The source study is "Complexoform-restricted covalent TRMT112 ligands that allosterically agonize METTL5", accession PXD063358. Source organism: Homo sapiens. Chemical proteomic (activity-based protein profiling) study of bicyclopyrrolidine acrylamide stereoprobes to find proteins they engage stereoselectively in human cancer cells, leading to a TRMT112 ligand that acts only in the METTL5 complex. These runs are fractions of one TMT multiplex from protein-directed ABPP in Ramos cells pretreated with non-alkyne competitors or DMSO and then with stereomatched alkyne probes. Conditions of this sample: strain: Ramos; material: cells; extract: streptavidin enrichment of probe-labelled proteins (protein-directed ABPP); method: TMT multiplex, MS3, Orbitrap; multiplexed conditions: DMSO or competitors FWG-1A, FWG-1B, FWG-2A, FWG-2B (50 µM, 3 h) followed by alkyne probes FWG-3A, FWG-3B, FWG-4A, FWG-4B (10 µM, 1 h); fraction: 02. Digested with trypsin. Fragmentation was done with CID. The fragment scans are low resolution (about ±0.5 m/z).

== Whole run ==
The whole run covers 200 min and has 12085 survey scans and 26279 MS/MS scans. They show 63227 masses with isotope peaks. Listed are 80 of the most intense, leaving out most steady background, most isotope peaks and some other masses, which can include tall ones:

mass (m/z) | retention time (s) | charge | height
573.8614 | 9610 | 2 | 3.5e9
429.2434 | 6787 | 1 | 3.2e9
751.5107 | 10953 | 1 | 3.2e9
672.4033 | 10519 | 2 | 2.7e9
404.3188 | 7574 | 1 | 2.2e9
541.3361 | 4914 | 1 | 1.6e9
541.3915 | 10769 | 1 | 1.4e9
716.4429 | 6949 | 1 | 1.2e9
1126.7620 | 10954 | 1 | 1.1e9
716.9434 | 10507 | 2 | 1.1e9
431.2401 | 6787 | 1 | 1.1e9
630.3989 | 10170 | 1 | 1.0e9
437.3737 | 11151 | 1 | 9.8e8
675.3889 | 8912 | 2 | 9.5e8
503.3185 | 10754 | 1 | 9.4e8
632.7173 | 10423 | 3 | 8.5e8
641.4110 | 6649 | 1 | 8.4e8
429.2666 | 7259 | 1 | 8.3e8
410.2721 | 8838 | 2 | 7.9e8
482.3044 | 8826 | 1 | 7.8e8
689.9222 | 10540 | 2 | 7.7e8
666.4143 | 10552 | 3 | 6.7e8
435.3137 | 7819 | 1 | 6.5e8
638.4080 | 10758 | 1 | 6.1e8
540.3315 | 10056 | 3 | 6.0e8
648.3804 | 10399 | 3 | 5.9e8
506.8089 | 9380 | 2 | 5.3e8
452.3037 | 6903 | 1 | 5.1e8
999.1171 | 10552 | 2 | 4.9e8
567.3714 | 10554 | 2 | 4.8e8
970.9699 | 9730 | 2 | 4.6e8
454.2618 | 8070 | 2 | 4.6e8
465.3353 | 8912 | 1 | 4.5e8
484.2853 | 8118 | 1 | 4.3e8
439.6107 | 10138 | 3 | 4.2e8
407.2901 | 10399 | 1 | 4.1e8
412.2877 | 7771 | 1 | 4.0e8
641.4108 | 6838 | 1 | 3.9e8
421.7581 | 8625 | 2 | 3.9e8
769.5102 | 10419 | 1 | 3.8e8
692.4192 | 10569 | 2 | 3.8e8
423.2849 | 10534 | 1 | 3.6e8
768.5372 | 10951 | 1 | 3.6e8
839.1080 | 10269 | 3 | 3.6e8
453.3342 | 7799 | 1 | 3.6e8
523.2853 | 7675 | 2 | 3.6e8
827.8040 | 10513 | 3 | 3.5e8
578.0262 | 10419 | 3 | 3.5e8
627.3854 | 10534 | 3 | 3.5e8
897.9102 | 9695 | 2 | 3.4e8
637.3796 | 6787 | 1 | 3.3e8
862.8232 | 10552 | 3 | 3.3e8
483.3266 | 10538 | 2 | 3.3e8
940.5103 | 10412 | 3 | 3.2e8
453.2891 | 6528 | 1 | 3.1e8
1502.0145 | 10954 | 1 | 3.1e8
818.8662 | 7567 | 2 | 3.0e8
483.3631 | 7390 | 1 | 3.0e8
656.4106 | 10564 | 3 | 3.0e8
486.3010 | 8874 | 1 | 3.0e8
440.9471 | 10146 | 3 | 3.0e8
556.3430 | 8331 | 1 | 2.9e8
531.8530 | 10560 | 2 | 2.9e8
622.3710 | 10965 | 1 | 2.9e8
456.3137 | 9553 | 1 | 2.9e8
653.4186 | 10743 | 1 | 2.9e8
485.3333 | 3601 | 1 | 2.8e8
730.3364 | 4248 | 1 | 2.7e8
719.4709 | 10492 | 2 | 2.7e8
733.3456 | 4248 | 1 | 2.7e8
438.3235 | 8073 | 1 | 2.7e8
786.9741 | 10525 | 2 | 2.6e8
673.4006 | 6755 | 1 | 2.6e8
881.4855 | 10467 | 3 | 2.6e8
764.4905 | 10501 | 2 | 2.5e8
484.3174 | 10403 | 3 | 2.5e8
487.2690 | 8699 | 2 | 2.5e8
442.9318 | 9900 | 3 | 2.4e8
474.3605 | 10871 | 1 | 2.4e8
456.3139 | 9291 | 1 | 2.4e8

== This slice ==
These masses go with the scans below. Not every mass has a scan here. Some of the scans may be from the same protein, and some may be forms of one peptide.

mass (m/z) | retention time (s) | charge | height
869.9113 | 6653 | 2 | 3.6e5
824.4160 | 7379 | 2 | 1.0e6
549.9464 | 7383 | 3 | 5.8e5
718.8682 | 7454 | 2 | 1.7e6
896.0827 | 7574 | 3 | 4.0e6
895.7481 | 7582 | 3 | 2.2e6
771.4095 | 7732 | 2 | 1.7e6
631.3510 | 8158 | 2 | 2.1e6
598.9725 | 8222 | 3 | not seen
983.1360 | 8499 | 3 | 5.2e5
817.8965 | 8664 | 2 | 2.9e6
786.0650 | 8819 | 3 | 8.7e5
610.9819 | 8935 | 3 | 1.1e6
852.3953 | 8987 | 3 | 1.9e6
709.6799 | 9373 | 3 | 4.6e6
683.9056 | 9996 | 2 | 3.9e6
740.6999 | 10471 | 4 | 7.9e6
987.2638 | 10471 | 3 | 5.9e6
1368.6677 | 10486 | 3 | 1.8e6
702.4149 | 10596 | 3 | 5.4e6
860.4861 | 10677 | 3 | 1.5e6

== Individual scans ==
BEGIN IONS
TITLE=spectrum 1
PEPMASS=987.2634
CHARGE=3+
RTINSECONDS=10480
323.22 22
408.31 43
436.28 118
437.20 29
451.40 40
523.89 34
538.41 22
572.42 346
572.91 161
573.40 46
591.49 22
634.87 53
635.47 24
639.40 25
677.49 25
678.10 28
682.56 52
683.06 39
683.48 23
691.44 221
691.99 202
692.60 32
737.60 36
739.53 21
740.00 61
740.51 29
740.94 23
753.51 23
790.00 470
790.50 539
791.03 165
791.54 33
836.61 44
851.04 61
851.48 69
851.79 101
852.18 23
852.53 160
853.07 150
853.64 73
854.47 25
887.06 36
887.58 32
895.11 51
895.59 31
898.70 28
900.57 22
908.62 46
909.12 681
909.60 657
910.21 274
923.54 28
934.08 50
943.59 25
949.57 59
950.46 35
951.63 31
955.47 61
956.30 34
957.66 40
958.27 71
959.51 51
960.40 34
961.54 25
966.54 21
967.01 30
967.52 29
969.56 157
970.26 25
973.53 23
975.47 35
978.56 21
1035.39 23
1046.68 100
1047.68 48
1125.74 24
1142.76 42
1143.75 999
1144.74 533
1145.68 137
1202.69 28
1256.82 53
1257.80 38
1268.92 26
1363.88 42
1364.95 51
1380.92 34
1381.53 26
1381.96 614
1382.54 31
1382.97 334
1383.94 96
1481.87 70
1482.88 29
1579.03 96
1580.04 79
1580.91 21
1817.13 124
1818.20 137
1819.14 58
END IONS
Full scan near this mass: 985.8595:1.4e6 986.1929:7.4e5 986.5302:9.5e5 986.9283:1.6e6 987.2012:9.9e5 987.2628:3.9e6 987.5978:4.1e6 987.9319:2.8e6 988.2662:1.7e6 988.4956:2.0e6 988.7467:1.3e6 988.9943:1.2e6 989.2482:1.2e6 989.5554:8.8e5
Peak identities:
y1 451.40
y2 538.41
y3 639.40
y4 753.51
y5 852.53
y6 949.57
y7 1046.68
y7^2 523.89
y8 1143.75
y8^2 572.42
y9 1256.82
y11 1481.87
y12 1579.03
y12^2 790.00
b2 836.61
b5^2 591.49
b6 1268.92
b7 1381.96
b7^2 691.44
b8^2 740.00
b11 1817.13
b11^2 909.12
b12^2 957.66
y8-H2O 1125.74
b7-H2O 1363.88
b7-NH3 1364.95
y6 13C 950.46
y7 13C 1047.68
y8 13C 1144.74
y9 13C 1257.80
y11 13C 1482.88
y12 13C 1580.04
b11 13C 1818.20
Candidate peptides:
#1 [TMTpro]-VK[TMTpro]PTFSLPPQLPPPVNTSK[TMTpro]	secure, 99%
Source protein: DNA-directed RNA polymerase, mitochondrial (POLRMT, O00411)

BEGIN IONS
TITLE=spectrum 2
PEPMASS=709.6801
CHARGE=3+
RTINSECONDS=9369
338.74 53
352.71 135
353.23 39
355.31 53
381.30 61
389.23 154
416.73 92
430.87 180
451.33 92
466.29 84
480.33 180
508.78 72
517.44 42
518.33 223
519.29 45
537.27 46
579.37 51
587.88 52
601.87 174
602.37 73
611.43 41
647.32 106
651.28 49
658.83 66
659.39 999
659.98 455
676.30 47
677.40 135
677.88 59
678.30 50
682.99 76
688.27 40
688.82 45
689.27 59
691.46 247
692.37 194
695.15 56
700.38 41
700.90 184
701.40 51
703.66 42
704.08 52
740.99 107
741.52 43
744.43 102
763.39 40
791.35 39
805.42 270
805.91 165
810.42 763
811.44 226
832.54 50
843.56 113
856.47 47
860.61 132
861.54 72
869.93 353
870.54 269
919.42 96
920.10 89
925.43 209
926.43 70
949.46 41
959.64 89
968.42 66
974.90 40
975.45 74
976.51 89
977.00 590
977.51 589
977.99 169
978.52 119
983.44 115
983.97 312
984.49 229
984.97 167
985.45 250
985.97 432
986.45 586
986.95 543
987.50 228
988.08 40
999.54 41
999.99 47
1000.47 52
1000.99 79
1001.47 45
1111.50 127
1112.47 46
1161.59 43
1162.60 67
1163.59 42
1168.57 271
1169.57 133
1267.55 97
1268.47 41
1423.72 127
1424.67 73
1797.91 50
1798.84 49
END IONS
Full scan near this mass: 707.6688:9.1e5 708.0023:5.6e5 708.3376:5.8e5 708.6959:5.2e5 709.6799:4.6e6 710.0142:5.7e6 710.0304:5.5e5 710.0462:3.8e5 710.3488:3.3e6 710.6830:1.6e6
Peak identities:
y3 389.23
y4 518.33
y5 647.32
y6 810.42
y7 925.43
y9 1111.50
y10 1168.57
y11 1267.55
y13 1423.72
b3^2 352.71
b4^2 381.30
b5 860.61
b5^2 430.87
b6 959.64
b6^2 480.33
b8^2 537.27
b9^2 601.87
b10^2 659.39
b11^2 740.99
b12^2 805.42
b13^2 869.93
b14^2 919.42
b15^2 977.00
b4-NH3 744.43
b5-NH3 843.56
b7-NH3 999.54
y4 13C 519.29
y6 13C 811.44
b5 13C 861.54
y7 13C 926.43
y9 13C 1112.47
y10 13C 1169.57
y11 13C 1268.47
y13 13C 1424.67
Candidate peptides:
#1 [TMTpro]-RNEGVVGGEDYEEVDR	secure, 99%
Source protein: E3 ubiquitin-protein ligase ZNF598 (ZNF598, Q86UK7)

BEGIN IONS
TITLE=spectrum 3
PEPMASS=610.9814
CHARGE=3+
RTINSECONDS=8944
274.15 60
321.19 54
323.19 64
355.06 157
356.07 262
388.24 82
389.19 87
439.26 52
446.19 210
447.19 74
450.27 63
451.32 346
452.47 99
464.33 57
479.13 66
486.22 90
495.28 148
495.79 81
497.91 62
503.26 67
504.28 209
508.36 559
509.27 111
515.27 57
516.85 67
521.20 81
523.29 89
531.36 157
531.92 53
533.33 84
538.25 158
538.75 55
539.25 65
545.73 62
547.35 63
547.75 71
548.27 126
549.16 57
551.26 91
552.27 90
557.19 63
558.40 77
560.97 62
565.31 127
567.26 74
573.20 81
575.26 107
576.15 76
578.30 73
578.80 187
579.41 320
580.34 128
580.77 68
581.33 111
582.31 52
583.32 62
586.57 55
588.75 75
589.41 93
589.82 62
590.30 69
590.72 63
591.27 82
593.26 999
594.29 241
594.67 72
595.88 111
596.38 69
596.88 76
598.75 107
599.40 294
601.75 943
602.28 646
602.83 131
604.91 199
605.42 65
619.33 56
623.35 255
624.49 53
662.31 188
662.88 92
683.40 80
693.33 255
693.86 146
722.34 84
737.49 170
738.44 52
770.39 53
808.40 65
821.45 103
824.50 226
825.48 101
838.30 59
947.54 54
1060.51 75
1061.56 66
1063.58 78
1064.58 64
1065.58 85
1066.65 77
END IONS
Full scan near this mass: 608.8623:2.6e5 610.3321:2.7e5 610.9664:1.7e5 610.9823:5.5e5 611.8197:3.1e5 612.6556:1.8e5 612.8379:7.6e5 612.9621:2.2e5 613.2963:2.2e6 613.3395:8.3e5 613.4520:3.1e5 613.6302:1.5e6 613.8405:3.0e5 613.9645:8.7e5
Peak identities:
y1 451.32
y2 508.36
y3 623.35
y4 737.49
y5 824.50
b3 274.15
b4 389.19
b5 821.45
b7^2 504.28
b8^2 547.75
b9^2 604.91
b10^2 662.31
b7-H2O^2 495.28
b9-H2O^2 595.88
y1 13C 452.47
y2 13C 509.27
y3 13C 624.49
y4 13C 738.44
y5 13C 825.48
Candidate peptides:
#1 TGDDK[TMTpro]GESNDGK[TMTpro]	secure, 99%
Source protein: Tyrosine-protein phosphatase non-receptor type 11 (PTPN11, Q06124)

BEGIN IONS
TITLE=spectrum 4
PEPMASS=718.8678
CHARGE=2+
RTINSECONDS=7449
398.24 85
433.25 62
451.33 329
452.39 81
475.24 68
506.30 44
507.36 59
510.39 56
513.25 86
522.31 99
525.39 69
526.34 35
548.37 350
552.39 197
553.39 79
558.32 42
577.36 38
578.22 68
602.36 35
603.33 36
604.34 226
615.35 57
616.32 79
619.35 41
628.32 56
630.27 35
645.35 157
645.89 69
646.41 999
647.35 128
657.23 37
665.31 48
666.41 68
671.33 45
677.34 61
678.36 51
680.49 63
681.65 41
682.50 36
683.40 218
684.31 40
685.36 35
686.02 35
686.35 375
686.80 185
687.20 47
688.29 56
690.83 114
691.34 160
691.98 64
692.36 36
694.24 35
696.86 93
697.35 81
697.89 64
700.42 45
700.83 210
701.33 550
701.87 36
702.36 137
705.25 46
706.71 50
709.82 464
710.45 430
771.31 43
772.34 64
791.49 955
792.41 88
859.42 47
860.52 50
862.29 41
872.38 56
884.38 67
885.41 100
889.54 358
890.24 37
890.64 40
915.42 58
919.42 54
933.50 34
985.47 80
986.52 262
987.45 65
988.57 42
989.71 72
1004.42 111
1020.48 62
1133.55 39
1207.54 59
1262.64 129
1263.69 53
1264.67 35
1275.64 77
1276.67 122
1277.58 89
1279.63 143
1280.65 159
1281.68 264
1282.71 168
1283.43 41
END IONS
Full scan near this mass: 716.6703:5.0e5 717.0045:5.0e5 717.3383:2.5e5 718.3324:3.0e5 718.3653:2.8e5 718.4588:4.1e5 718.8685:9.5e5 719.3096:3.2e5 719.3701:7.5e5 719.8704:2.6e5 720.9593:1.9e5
Peak identities:
y6 646.41
y8 889.54
y9 1004.42
b1 433.25
b2 548.37
b4 791.49
b6 919.42
b7 1020.48
b8 1133.55
b9 1262.64
y5-NH3 558.32
y9-H2O 986.52
p-H2O^2 709.82
y6 13C 647.35
b4 13C 792.41
b9 13C 1263.69
Candidate peptides:
#1 [TMTpro]-QDQDAGTIER	secure, 99%
Source protein: DNA-directed RNA polymerase, mitochondrial (POLRMT, O00411)

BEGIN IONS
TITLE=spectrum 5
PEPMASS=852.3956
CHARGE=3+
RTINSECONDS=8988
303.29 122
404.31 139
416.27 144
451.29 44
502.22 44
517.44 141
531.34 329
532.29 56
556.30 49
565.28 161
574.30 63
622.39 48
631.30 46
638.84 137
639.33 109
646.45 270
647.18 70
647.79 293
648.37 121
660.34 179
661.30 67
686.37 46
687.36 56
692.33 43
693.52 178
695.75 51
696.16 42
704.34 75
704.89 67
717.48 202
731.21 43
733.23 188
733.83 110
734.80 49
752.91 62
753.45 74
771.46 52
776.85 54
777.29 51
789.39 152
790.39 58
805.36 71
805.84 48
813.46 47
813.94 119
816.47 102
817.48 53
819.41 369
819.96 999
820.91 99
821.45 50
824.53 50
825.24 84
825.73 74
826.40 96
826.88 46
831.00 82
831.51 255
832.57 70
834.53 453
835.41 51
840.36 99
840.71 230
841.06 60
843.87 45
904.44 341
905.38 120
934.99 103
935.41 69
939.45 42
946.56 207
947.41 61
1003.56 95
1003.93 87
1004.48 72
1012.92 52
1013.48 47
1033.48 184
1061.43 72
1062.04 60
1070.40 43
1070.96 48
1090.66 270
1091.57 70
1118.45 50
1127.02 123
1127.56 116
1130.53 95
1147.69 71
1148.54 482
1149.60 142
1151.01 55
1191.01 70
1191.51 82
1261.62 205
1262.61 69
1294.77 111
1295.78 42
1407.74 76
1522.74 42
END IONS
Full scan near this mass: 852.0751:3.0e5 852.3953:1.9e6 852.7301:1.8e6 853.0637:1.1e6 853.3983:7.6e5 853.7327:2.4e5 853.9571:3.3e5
Peak identities:
y2 303.29
y3 416.27
y4 531.34
y5 660.34
y6 789.39
y7 904.44
y8 1033.48
y9 1148.54
y10 1261.62
y10^2 631.30
y12^2 733.23
y13^2 776.85
y14^2 805.36
b1 404.31
b2 517.44
b3 646.45
b4 717.48
b5 831.51
b6 946.56
b7 1003.56
b8 1090.66
b9 1147.69
b10 1294.77
b10^2 647.79
b11 1407.74
b12 1522.74
b13^2 826.40
b18^2 1127.02
b19^2 1191.51
y6-H2O 771.46
b10-H2O^2 638.84
b12-H2O^2 752.91
b15-H2O^2 939.45
y9-H2O or b9-NH3 1130.53
y4 13C 532.29
y5 13C 661.30
y6 13C 790.39
b5 13C 832.57
y7 13C 905.38
b6 13C 947.41
b8 13C 1091.57
y9 13C 1149.60
y10 13C 1262.61
b10 13C 1295.78
Candidate peptides:
#1 [TMTpro]-VLEANDGSGM[Oxidation]LDEDEEDLQR	secure, 99%
Source protein: Ataxin-3 (ATXN3, P54252)

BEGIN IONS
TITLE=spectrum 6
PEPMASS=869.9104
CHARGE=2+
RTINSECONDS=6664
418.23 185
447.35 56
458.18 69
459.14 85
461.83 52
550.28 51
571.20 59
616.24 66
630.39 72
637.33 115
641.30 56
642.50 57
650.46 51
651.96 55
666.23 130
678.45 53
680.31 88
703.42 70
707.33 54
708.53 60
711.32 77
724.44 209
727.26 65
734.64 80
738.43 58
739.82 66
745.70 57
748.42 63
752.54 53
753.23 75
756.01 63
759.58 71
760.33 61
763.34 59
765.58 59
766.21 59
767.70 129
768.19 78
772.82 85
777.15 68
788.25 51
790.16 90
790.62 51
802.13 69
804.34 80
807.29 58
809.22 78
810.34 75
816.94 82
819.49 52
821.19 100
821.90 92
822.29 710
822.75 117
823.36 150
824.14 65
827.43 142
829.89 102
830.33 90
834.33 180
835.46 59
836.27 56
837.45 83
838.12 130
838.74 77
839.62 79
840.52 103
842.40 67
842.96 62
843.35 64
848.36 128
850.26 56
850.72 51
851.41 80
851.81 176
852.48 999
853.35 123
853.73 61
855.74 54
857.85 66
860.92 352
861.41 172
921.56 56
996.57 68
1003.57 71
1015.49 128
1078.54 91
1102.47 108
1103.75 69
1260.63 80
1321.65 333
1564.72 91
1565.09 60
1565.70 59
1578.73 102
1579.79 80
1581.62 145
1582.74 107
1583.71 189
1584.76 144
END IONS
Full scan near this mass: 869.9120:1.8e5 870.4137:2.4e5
Peak identities:
y3 418.23
y8 1015.49
y9 1102.47
y11 1260.63
b4 637.33
b5 724.44
b8 1078.54
b10 1321.65
b12 1564.72
a7 921.56
p-H2O^2 860.92
Candidate peptides:
#1 [TMTpro]-SSSASPQEQDQDR	secure, 98%
Source protein: DNA-directed RNA polymerase, mitochondrial (POLRMT, O00411)

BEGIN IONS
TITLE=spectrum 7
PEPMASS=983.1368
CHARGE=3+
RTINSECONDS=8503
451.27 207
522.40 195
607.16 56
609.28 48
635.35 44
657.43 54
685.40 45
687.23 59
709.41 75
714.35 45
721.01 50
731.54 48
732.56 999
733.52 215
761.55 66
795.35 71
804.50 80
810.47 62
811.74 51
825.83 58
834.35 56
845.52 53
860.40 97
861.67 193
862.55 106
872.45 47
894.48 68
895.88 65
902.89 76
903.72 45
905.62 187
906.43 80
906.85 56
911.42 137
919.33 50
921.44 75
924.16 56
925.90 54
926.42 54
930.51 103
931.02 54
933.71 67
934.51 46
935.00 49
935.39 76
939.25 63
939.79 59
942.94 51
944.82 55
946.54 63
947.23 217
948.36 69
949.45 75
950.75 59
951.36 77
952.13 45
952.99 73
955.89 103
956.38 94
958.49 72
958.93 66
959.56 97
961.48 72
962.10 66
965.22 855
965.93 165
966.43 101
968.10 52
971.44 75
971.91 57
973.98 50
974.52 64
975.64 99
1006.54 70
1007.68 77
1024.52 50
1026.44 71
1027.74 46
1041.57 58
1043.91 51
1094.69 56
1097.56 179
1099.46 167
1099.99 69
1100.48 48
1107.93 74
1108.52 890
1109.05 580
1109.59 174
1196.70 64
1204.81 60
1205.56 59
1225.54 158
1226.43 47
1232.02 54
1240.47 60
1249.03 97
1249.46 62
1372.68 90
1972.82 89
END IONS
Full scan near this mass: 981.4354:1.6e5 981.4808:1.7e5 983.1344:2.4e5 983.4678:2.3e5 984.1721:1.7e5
Peak identities:
y2 522.40
y4 732.56
y5 861.67
y6 975.64
y14^2 961.48
b4 709.41
b5 810.47
b6 911.42
b7 1026.44
b8 1097.56
b9 1225.54
b10 1372.68
b14^2 930.51
b15 1972.82
b17^2 1108.52
b20^2 1249.03
b14-H2O^2 921.44
b17-H2O^2 1099.46
y1 or a2 451.27
y4 13C 733.52
y5 13C 862.55
b9 13C 1226.43
Candidate peptides:
#1 [TMTpro]-SSDDTTDAQM[Oxidation]DEQDLNEPLAK[TMTpro]	secure, 99%
Source protein: Sarcolemmal membrane-associated protein (SLMAP, Q14BN4)

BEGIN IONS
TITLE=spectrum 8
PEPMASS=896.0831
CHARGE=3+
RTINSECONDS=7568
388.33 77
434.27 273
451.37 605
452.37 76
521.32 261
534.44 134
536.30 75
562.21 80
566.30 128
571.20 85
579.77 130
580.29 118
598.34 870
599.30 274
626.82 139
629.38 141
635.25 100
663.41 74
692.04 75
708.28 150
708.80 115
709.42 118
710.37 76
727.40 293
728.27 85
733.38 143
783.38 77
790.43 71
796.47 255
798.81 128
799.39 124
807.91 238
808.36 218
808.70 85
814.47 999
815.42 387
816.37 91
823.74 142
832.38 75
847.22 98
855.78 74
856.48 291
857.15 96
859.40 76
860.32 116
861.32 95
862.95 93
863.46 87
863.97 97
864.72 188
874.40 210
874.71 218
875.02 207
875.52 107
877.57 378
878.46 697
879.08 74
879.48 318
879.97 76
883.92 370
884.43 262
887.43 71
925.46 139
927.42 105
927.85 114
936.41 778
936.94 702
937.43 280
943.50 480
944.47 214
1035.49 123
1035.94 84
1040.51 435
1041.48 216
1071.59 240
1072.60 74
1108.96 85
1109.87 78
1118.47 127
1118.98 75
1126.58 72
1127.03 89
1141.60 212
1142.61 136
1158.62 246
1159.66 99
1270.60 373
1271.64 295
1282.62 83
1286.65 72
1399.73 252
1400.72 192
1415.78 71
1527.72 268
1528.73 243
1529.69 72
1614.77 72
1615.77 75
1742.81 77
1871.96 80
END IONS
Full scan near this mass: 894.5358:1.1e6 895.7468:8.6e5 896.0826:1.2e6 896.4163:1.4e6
Peak identities:
y1 451.37
y2 598.34
y3 727.40
y4 814.47
y5 943.50
y6 1071.59
y6^2 536.30
y7 1158.62
y7^2 579.77
y8 1286.65
y9 1415.78
y9^2 708.28
y11^2 823.74
y17^2 1126.58
b1 434.27
b2 521.32
b4 733.38
b5 790.43
b6 877.57
b7 1040.51
b8 1141.60
b9 1270.60
b10 1399.73
b11 1527.72
b12 1614.77
b12^2 807.91
b13 1742.81
b14 1871.96
b14^2 936.41
y4-H2O 796.47
y5-H2O 925.46
b6-H2O 859.40
b9-H2O^2 626.82
b13-H2O^2 862.95
b14-H2O^2 927.42
b16-H2O^2 1035.49
b17-H2O^2 1108.96
y1 13C 452.37
y2 13C 599.30
y3 13C 728.27
y4 13C 815.42
y5 13C 944.47
b7 13C 1041.48
y6 13C 1072.60
b8 13C 1142.61
y7 13C 1159.66
b9 13C 1271.64
b10 13C 1400.72
b11 13C 1528.73
b12 13C 1615.77
Candidate peptides:
#1 [TMTpro]-ESPDGSYTEEQSQESEM[Oxidation]K[TMTpro] as its M+1 isotope	secure, 99%
Source protein: Formin-binding protein 1 (FNBP1, Q96RU3)

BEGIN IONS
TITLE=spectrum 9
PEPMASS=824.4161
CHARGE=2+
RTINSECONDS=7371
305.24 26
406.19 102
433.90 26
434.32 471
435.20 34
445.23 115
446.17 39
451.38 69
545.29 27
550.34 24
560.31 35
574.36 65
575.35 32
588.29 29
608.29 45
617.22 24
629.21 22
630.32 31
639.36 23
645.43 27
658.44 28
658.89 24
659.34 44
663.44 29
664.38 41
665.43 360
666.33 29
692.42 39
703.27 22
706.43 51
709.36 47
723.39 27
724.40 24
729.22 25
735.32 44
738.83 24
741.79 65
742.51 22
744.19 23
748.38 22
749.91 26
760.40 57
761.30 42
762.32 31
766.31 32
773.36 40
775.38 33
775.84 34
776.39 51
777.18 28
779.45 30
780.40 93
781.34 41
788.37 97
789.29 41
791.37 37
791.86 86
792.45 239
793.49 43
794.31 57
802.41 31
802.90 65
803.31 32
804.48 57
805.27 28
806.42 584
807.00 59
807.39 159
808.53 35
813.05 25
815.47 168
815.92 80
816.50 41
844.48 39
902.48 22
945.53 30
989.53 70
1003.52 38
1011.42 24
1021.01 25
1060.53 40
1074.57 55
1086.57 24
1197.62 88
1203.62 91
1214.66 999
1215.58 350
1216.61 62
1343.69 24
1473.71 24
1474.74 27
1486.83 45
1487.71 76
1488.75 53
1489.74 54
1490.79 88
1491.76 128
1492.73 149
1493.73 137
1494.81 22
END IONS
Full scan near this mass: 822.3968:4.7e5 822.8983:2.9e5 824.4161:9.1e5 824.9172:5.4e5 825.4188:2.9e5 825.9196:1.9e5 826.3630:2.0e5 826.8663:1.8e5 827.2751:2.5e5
Peak identities:
y4 445.23
y5 574.36
y7 804.48
y10 1003.52
y11 1060.53
y13 1214.66
b1 434.32
b4 645.43
b7 844.48
b8 945.53
b9 1074.57
b10 1203.62
b13 1473.71
y13-NH3 1197.62
a1 406.19
a3 560.31
p-H2O^2 815.47
b1 13C 435.20
y4 13C 446.17
y5 13C 575.35
y13 13C 1215.58
b13 13C 1474.74
Candidate peptides:
#1 [TMTpro]-EPGGGAATEEGVNR	secure, 99%
Source protein: Serine/threonine-protein kinase greatwall (MASTL, Q96GX5)

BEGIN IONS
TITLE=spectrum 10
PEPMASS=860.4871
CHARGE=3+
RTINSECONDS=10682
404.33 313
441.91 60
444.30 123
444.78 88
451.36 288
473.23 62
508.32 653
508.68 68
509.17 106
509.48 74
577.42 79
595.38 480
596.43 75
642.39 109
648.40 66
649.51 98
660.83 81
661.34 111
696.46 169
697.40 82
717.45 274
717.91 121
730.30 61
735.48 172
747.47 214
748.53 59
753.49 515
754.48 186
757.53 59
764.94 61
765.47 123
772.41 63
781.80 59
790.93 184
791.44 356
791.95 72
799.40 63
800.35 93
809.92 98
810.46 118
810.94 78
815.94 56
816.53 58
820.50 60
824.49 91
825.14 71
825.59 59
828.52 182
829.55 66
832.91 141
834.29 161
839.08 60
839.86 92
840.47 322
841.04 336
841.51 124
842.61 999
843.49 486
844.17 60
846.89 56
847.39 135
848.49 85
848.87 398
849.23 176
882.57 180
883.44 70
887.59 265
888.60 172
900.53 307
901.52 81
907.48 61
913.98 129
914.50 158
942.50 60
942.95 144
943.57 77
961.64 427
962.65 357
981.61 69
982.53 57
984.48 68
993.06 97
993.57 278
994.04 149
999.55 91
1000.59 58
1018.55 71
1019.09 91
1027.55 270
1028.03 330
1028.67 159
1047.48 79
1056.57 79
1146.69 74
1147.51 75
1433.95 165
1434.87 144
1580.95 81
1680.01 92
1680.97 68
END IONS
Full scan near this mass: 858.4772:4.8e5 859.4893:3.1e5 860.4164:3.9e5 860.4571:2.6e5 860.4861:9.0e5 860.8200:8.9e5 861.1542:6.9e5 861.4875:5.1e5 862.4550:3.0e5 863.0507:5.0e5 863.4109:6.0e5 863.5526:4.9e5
Peak identities:
y1 451.36
y2 508.32
y3 595.38
y4 696.46
y5 753.49
y6 900.53
y7 999.55
y8 1146.69
y12^2 809.92
b1 404.33
b3 648.40
b4 747.47
b6 961.64
b9^2 661.34
b10 1433.95
b10^2 717.45
b11 1580.95
b11^2 791.44
b12 1680.01
b12^2 840.47
b13^2 914.50
b14^2 942.95
b15^2 993.06
y3-H2O 577.42
y5-H2O 735.48
y6-H2O 882.57
y7-H2O 981.61
b5-H2O 842.61
b6-H2O 943.57
b16-H2O^2 1027.55
y3 13C 596.43
y4 13C 697.40
b4 13C 748.53
y5 13C 754.48
b5-H2O 13C 843.49
y6-H2O 13C 883.44
y6 13C 901.52
y7 13C 1000.59
b10 13C 1434.87
b12 13C 1680.97
Candidate peptides:
#1 [TMTpro]-VPFVLTPDFLFVM[Oxidation]GTSGK[TMTpro]	secure, 99%
Source protein: Phosphatidylinositol 4,5-bisphosphate 3-kinase catalytic subunit gamma isoform (PIK3CG, P48736)

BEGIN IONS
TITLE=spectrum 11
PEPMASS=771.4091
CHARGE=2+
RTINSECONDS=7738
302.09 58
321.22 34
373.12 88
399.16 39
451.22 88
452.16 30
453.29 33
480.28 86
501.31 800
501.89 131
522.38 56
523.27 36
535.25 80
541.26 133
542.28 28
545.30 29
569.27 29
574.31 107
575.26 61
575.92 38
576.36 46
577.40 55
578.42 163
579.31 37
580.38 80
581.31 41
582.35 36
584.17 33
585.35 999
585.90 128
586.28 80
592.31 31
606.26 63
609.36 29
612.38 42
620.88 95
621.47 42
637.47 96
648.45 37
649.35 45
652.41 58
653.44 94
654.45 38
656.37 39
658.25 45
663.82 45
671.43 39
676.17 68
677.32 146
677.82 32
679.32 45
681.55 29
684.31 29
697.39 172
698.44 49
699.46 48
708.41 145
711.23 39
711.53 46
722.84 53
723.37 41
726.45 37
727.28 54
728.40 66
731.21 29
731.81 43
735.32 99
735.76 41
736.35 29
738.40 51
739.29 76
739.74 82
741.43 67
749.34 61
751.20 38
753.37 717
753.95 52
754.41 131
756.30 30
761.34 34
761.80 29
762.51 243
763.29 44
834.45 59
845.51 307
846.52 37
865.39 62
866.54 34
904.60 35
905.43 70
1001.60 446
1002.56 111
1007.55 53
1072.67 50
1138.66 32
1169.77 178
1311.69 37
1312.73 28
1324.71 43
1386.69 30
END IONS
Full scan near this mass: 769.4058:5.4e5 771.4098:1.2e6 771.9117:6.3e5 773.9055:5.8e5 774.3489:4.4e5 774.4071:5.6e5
Peak identities:
y1 451.22
y2 522.38
y3 637.47
y4 708.41
y6 904.60
y7 1001.60
y7^2 501.31
y8 1072.67
y9 1169.77
y9^2 585.35
y10^2 620.88
y11 1311.69
b3 302.09
b4 373.12
b6 541.26
b8 735.32
b9 834.45
b10 905.43
p-H2O^2 762.51
b6 13C 542.28
y7 13C 1002.56
y11 13C 1312.73
Candidate peptides:
#1 DDAAPAPPVADAK[TMTpro]	secure, 99%
Source protein: A-kinase anchor protein 1, mitochondrial (AKAP1, Q92667)

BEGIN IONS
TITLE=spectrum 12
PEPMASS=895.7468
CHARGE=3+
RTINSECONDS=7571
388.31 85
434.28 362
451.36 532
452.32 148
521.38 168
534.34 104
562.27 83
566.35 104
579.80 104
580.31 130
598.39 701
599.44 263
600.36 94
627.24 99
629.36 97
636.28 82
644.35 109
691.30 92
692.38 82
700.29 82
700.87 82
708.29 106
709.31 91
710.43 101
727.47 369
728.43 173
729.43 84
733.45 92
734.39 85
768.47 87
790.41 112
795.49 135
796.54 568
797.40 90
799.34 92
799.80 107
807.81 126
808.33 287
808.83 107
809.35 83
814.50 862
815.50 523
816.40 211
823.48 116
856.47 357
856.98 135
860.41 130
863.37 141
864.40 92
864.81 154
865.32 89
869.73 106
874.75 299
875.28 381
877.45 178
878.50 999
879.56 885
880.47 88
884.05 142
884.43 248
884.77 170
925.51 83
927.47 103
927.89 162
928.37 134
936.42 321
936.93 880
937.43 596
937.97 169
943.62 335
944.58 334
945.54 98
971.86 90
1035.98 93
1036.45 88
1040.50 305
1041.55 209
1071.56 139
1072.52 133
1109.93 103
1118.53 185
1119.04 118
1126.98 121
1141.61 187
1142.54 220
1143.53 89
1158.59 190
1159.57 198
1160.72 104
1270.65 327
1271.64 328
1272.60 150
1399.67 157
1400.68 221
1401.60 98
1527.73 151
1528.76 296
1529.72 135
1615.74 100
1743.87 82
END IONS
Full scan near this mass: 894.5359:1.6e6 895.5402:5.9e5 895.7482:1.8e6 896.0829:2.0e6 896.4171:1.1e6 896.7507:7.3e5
Peak identities:
y1 451.36
y2 598.39
y3 727.47
y4 814.50
y5 943.62
y6 1071.56
y7 1158.59
y7^2 579.80
y9^2 708.29
y11^2 823.48
b1 434.28
b2 521.38
b4 733.45
b5 790.41
b6 877.45
b7 1040.50
b8 1141.61
b9 1270.65
b10 1399.67
b10^2 700.29
b11 1527.73
b12^2 807.81
b14^2 936.42
y3-NH3 710.43
y5-H2O 925.51
b14-H2O^2 927.47
y1 13C 452.32
y2 13C 599.44
y3 13C 728.43
y4 13C 815.50
b7 13C 1041.55
b9 13C 1271.64
Candidate peptides:
#1 [TMTpro]-ESPDGSYTEEQSQESEM[Oxidation]K[TMTpro]	secure, 99%
Source protein: Formin-binding protein 1 (FNBP1, Q96RU3)

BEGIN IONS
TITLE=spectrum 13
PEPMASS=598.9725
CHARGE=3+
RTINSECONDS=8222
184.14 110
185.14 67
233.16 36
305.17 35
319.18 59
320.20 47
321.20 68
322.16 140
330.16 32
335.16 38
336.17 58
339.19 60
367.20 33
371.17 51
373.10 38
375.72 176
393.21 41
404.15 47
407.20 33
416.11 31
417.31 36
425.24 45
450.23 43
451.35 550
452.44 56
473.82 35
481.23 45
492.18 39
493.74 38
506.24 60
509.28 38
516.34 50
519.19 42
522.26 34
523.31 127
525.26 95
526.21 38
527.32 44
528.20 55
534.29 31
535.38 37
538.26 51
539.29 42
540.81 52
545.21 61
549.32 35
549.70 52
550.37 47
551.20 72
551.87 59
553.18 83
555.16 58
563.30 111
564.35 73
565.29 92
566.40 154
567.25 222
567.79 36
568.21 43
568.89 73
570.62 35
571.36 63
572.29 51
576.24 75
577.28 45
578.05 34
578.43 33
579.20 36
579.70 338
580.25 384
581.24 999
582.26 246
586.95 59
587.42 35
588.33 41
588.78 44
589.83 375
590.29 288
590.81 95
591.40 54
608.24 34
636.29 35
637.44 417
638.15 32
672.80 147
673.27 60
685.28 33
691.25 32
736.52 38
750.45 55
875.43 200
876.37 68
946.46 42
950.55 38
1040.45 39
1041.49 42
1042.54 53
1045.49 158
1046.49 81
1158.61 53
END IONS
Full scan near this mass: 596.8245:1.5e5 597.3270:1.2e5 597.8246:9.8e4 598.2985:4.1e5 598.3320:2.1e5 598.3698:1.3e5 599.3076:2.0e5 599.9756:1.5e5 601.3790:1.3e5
Peak identities:
y1 451.35
y3 637.44
y4 750.45
y4^2 375.72
b6 545.21
b10 875.43
b11 946.46
b12 1045.49
b12^2 523.31
b13 1158.61
b13^2 579.70
b15^2 672.80
y2-NH3 563.30
y1 13C 452.44
b10 13C 876.37
b12 13C 1046.49
Candidate peptides:
#1 ETGGAEGTGDAVLGEK[TMTpro]	secure, 99%
Source protein: A-kinase anchor protein 1, mitochondrial (AKAP1, Q92667)

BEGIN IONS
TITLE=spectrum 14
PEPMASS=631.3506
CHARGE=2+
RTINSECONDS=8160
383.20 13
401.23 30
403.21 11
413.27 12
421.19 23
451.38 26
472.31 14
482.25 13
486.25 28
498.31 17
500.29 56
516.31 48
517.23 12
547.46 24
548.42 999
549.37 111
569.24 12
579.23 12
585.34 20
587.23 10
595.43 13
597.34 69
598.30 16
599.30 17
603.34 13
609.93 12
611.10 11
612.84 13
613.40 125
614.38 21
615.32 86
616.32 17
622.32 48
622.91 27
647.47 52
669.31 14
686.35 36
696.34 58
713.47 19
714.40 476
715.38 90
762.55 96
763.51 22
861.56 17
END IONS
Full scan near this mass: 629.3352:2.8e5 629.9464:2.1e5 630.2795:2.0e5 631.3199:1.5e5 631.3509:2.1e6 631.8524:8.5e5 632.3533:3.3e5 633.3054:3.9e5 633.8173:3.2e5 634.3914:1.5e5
Peak identities:
y1 451.38
y2 548.42
y3 647.47
y4 762.55
b4 401.23
b5 500.29
b6 615.32
b7 714.40
b6-H2O 597.34
b7-H2O 696.34
a7 686.35
y2 13C 549.37
b6-H2O 13C 598.30
b6 13C 616.32
b7 13C 715.38
y4 13C 763.51
Candidate peptides:
#1 VEGDVDVPK[TMTpro]	secure, 99%
Source protein: Gasdermin-A (GSDMA, Q96QA5)

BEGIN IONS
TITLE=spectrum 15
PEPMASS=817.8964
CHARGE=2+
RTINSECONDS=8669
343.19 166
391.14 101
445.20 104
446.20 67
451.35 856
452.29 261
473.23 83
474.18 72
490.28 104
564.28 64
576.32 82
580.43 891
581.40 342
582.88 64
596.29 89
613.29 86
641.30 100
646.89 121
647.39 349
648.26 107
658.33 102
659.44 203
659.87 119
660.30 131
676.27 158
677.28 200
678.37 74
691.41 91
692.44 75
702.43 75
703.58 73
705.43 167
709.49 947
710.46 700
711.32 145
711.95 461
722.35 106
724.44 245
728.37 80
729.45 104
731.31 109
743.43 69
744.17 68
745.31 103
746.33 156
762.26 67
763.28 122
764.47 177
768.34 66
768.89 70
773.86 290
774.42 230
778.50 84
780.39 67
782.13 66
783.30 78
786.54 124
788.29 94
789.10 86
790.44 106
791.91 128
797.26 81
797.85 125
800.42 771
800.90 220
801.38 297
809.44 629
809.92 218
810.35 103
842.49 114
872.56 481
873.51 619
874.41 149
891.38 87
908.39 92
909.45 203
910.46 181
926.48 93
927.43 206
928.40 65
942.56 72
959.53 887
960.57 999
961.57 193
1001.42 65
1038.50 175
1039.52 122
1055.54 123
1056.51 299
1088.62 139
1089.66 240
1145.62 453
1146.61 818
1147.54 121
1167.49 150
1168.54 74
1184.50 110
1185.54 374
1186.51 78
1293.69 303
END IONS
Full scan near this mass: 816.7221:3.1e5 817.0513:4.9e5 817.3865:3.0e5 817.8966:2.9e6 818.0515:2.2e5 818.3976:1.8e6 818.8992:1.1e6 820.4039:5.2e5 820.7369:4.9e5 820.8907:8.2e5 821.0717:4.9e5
Peak identities:
y1 451.35
y2 580.43
y3 709.49
y4 872.56
y5 959.53
y6 1088.62
y7 1145.62
y8^2 646.89
y10^2 768.34
b3 343.19
b4 490.28
b6 676.27
b7 763.28
b8 926.48
b9 1055.54
b10 1184.50
y3-H2O 691.41
y5-NH3 942.56
y9-H2O^2 702.43
b4-NH3 473.23
b6-H2O 658.33
b7-H2O 745.31
b7-NH3 746.33
b8-H2O 908.39
b8-NH3 909.45
b9-NH3 1038.50
b10-NH3 1167.49
y1 13C 452.29
y2 13C 581.40
b9-NH3 13C 1039.52
b10-NH3 13C 1168.54
Candidate peptides:
#1 VNEFGESYEEK[TMTpro]	secure, 99%
Source protein: Lipid scramblase CLPTM1L (CLPTM1L, Q96KA5)

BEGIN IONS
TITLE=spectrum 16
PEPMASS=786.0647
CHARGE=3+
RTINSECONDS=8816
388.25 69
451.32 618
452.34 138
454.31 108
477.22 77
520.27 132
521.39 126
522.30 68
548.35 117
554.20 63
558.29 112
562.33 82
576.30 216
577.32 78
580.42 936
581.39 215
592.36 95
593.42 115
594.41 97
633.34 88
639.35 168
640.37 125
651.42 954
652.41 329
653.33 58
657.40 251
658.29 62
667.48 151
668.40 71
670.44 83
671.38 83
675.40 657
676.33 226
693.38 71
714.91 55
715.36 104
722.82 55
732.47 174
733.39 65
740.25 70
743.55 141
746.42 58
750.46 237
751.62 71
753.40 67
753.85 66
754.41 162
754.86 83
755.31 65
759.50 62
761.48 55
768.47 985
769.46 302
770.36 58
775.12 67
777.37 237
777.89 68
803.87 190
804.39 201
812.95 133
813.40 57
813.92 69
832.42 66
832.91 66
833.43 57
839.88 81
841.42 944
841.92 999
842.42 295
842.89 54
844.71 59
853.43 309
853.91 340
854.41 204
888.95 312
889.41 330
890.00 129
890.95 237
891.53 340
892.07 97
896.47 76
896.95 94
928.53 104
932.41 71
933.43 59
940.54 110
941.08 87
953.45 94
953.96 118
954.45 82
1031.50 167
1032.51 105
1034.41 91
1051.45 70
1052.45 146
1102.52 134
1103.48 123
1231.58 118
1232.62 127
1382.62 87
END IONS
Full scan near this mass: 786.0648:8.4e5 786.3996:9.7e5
Peak identities:
y1 451.32
y2 580.42
y3 651.42
y4 750.46
y9^2 714.91
y11^2 812.95
y12^2 841.92
y13^2 890.95
y14^2 940.54
b5 477.22
b6 576.30
b7 675.40
b10 928.53
b12^2 593.42
b15^2 803.87
b16^2 853.43
b17^2 889.41
b18^2 953.45
y2-H2O 562.33
y12-H2O^2 832.42
b6-H2O 558.29
b8 or y4-H2O 732.47
y1 13C 452.34
b6 13C 577.32
y2 13C 581.39
y3 13C 652.41
b7 13C 676.33
y4 13C 751.62
Candidate peptides:
#1 SSSSQVVGPVQEEEYVAEK[TMTpro]	secure, 99%
Source protein: A-kinase anchor protein 1, mitochondrial (AKAP1, Q92667)

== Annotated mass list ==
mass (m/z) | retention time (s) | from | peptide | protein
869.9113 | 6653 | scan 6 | [TMTpro]-SSSASPQEQDQDR | POLRMT
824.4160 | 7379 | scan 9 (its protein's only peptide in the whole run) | [TMTpro]-EPGGGAATEEGVNR | MASTL (rests on one peptide)
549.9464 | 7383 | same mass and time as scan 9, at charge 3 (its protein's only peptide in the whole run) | [TMTpro]-EPGGGAATEEGVNR | MASTL (rests on one peptide)
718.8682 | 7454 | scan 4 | [TMTpro]-QDQDAGTIER | POLRMT
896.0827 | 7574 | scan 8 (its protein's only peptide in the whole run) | [TMTpro]-ESPDGSYTEEQSQESEM[Oxidation]K[TMTpro] as its M+1 isotope | FNBP1 (rests on one peptide)
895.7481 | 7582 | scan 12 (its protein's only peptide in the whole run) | [TMTpro]-ESPDGSYTEEQSQESEM[Oxidation]K[TMTpro] | FNBP1 (rests on one peptide)
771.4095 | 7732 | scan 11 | DDAAPAPPVADAK[TMTpro] | AKAP1
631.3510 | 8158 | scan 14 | VEGDVDVPK[TMTpro] | GSDMA
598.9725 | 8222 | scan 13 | ETGGAEGTGDAVLGEK[TMTpro] | AKAP1
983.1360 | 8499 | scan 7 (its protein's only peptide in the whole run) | [TMTpro]-SSDDTTDAQM[Oxidation]DEQDLNEPLAK[TMTpro] | SLMAP (rests on one peptide)
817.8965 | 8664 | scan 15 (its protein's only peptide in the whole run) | VNEFGESYEEK[TMTpro] | CLPTM1L (rests on one peptide)
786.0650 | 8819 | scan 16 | SSSSQVVGPVQEEEYVAEK[TMTpro] | AKAP1
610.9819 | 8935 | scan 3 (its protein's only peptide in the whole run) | TGDDK[TMTpro]GESNDGK[TMTpro] | PTPN11 (rests on one peptide)
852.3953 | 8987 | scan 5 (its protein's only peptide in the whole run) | [TMTpro]-VLEANDGSGM[Oxidation]LDEDEEDLQR | ATXN3 (rests on one peptide)
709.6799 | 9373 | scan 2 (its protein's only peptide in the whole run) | [TMTpro]-RNEGVVGGEDYEEVDR | ZNF598 (rests on one peptide)
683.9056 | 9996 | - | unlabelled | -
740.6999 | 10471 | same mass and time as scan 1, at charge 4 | [TMTpro]-VK[TMTpro]PTFSLPPQLPPPVNTSK[TMTpro] | POLRMT
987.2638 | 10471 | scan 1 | [TMTpro]-VK[TMTpro]PTFSLPPQLPPPVNTSK[TMTpro] | POLRMT
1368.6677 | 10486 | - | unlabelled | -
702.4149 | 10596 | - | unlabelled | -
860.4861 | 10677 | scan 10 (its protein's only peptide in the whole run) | [TMTpro]-VPFVLTPDFLFVM[Oxidation]GTSGK[TMTpro] | PIK3CG (rests on one peptide)

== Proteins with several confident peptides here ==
- Scans 1, 4 and 6: 3 peptides of DNA-directed RNA polymerase, mitochondrial (POLRMT, O00411). These scans cover residues 41-53, 309-318 and 354-372 of its 1230 residues.
- Scans 11, 13 and 16: 3 peptides of A-kinase anchor protein 1, mitochondrial (AKAP1, Q92667). These scans cover residues 198-213, 248-266 and 282-294 of its 903 residues.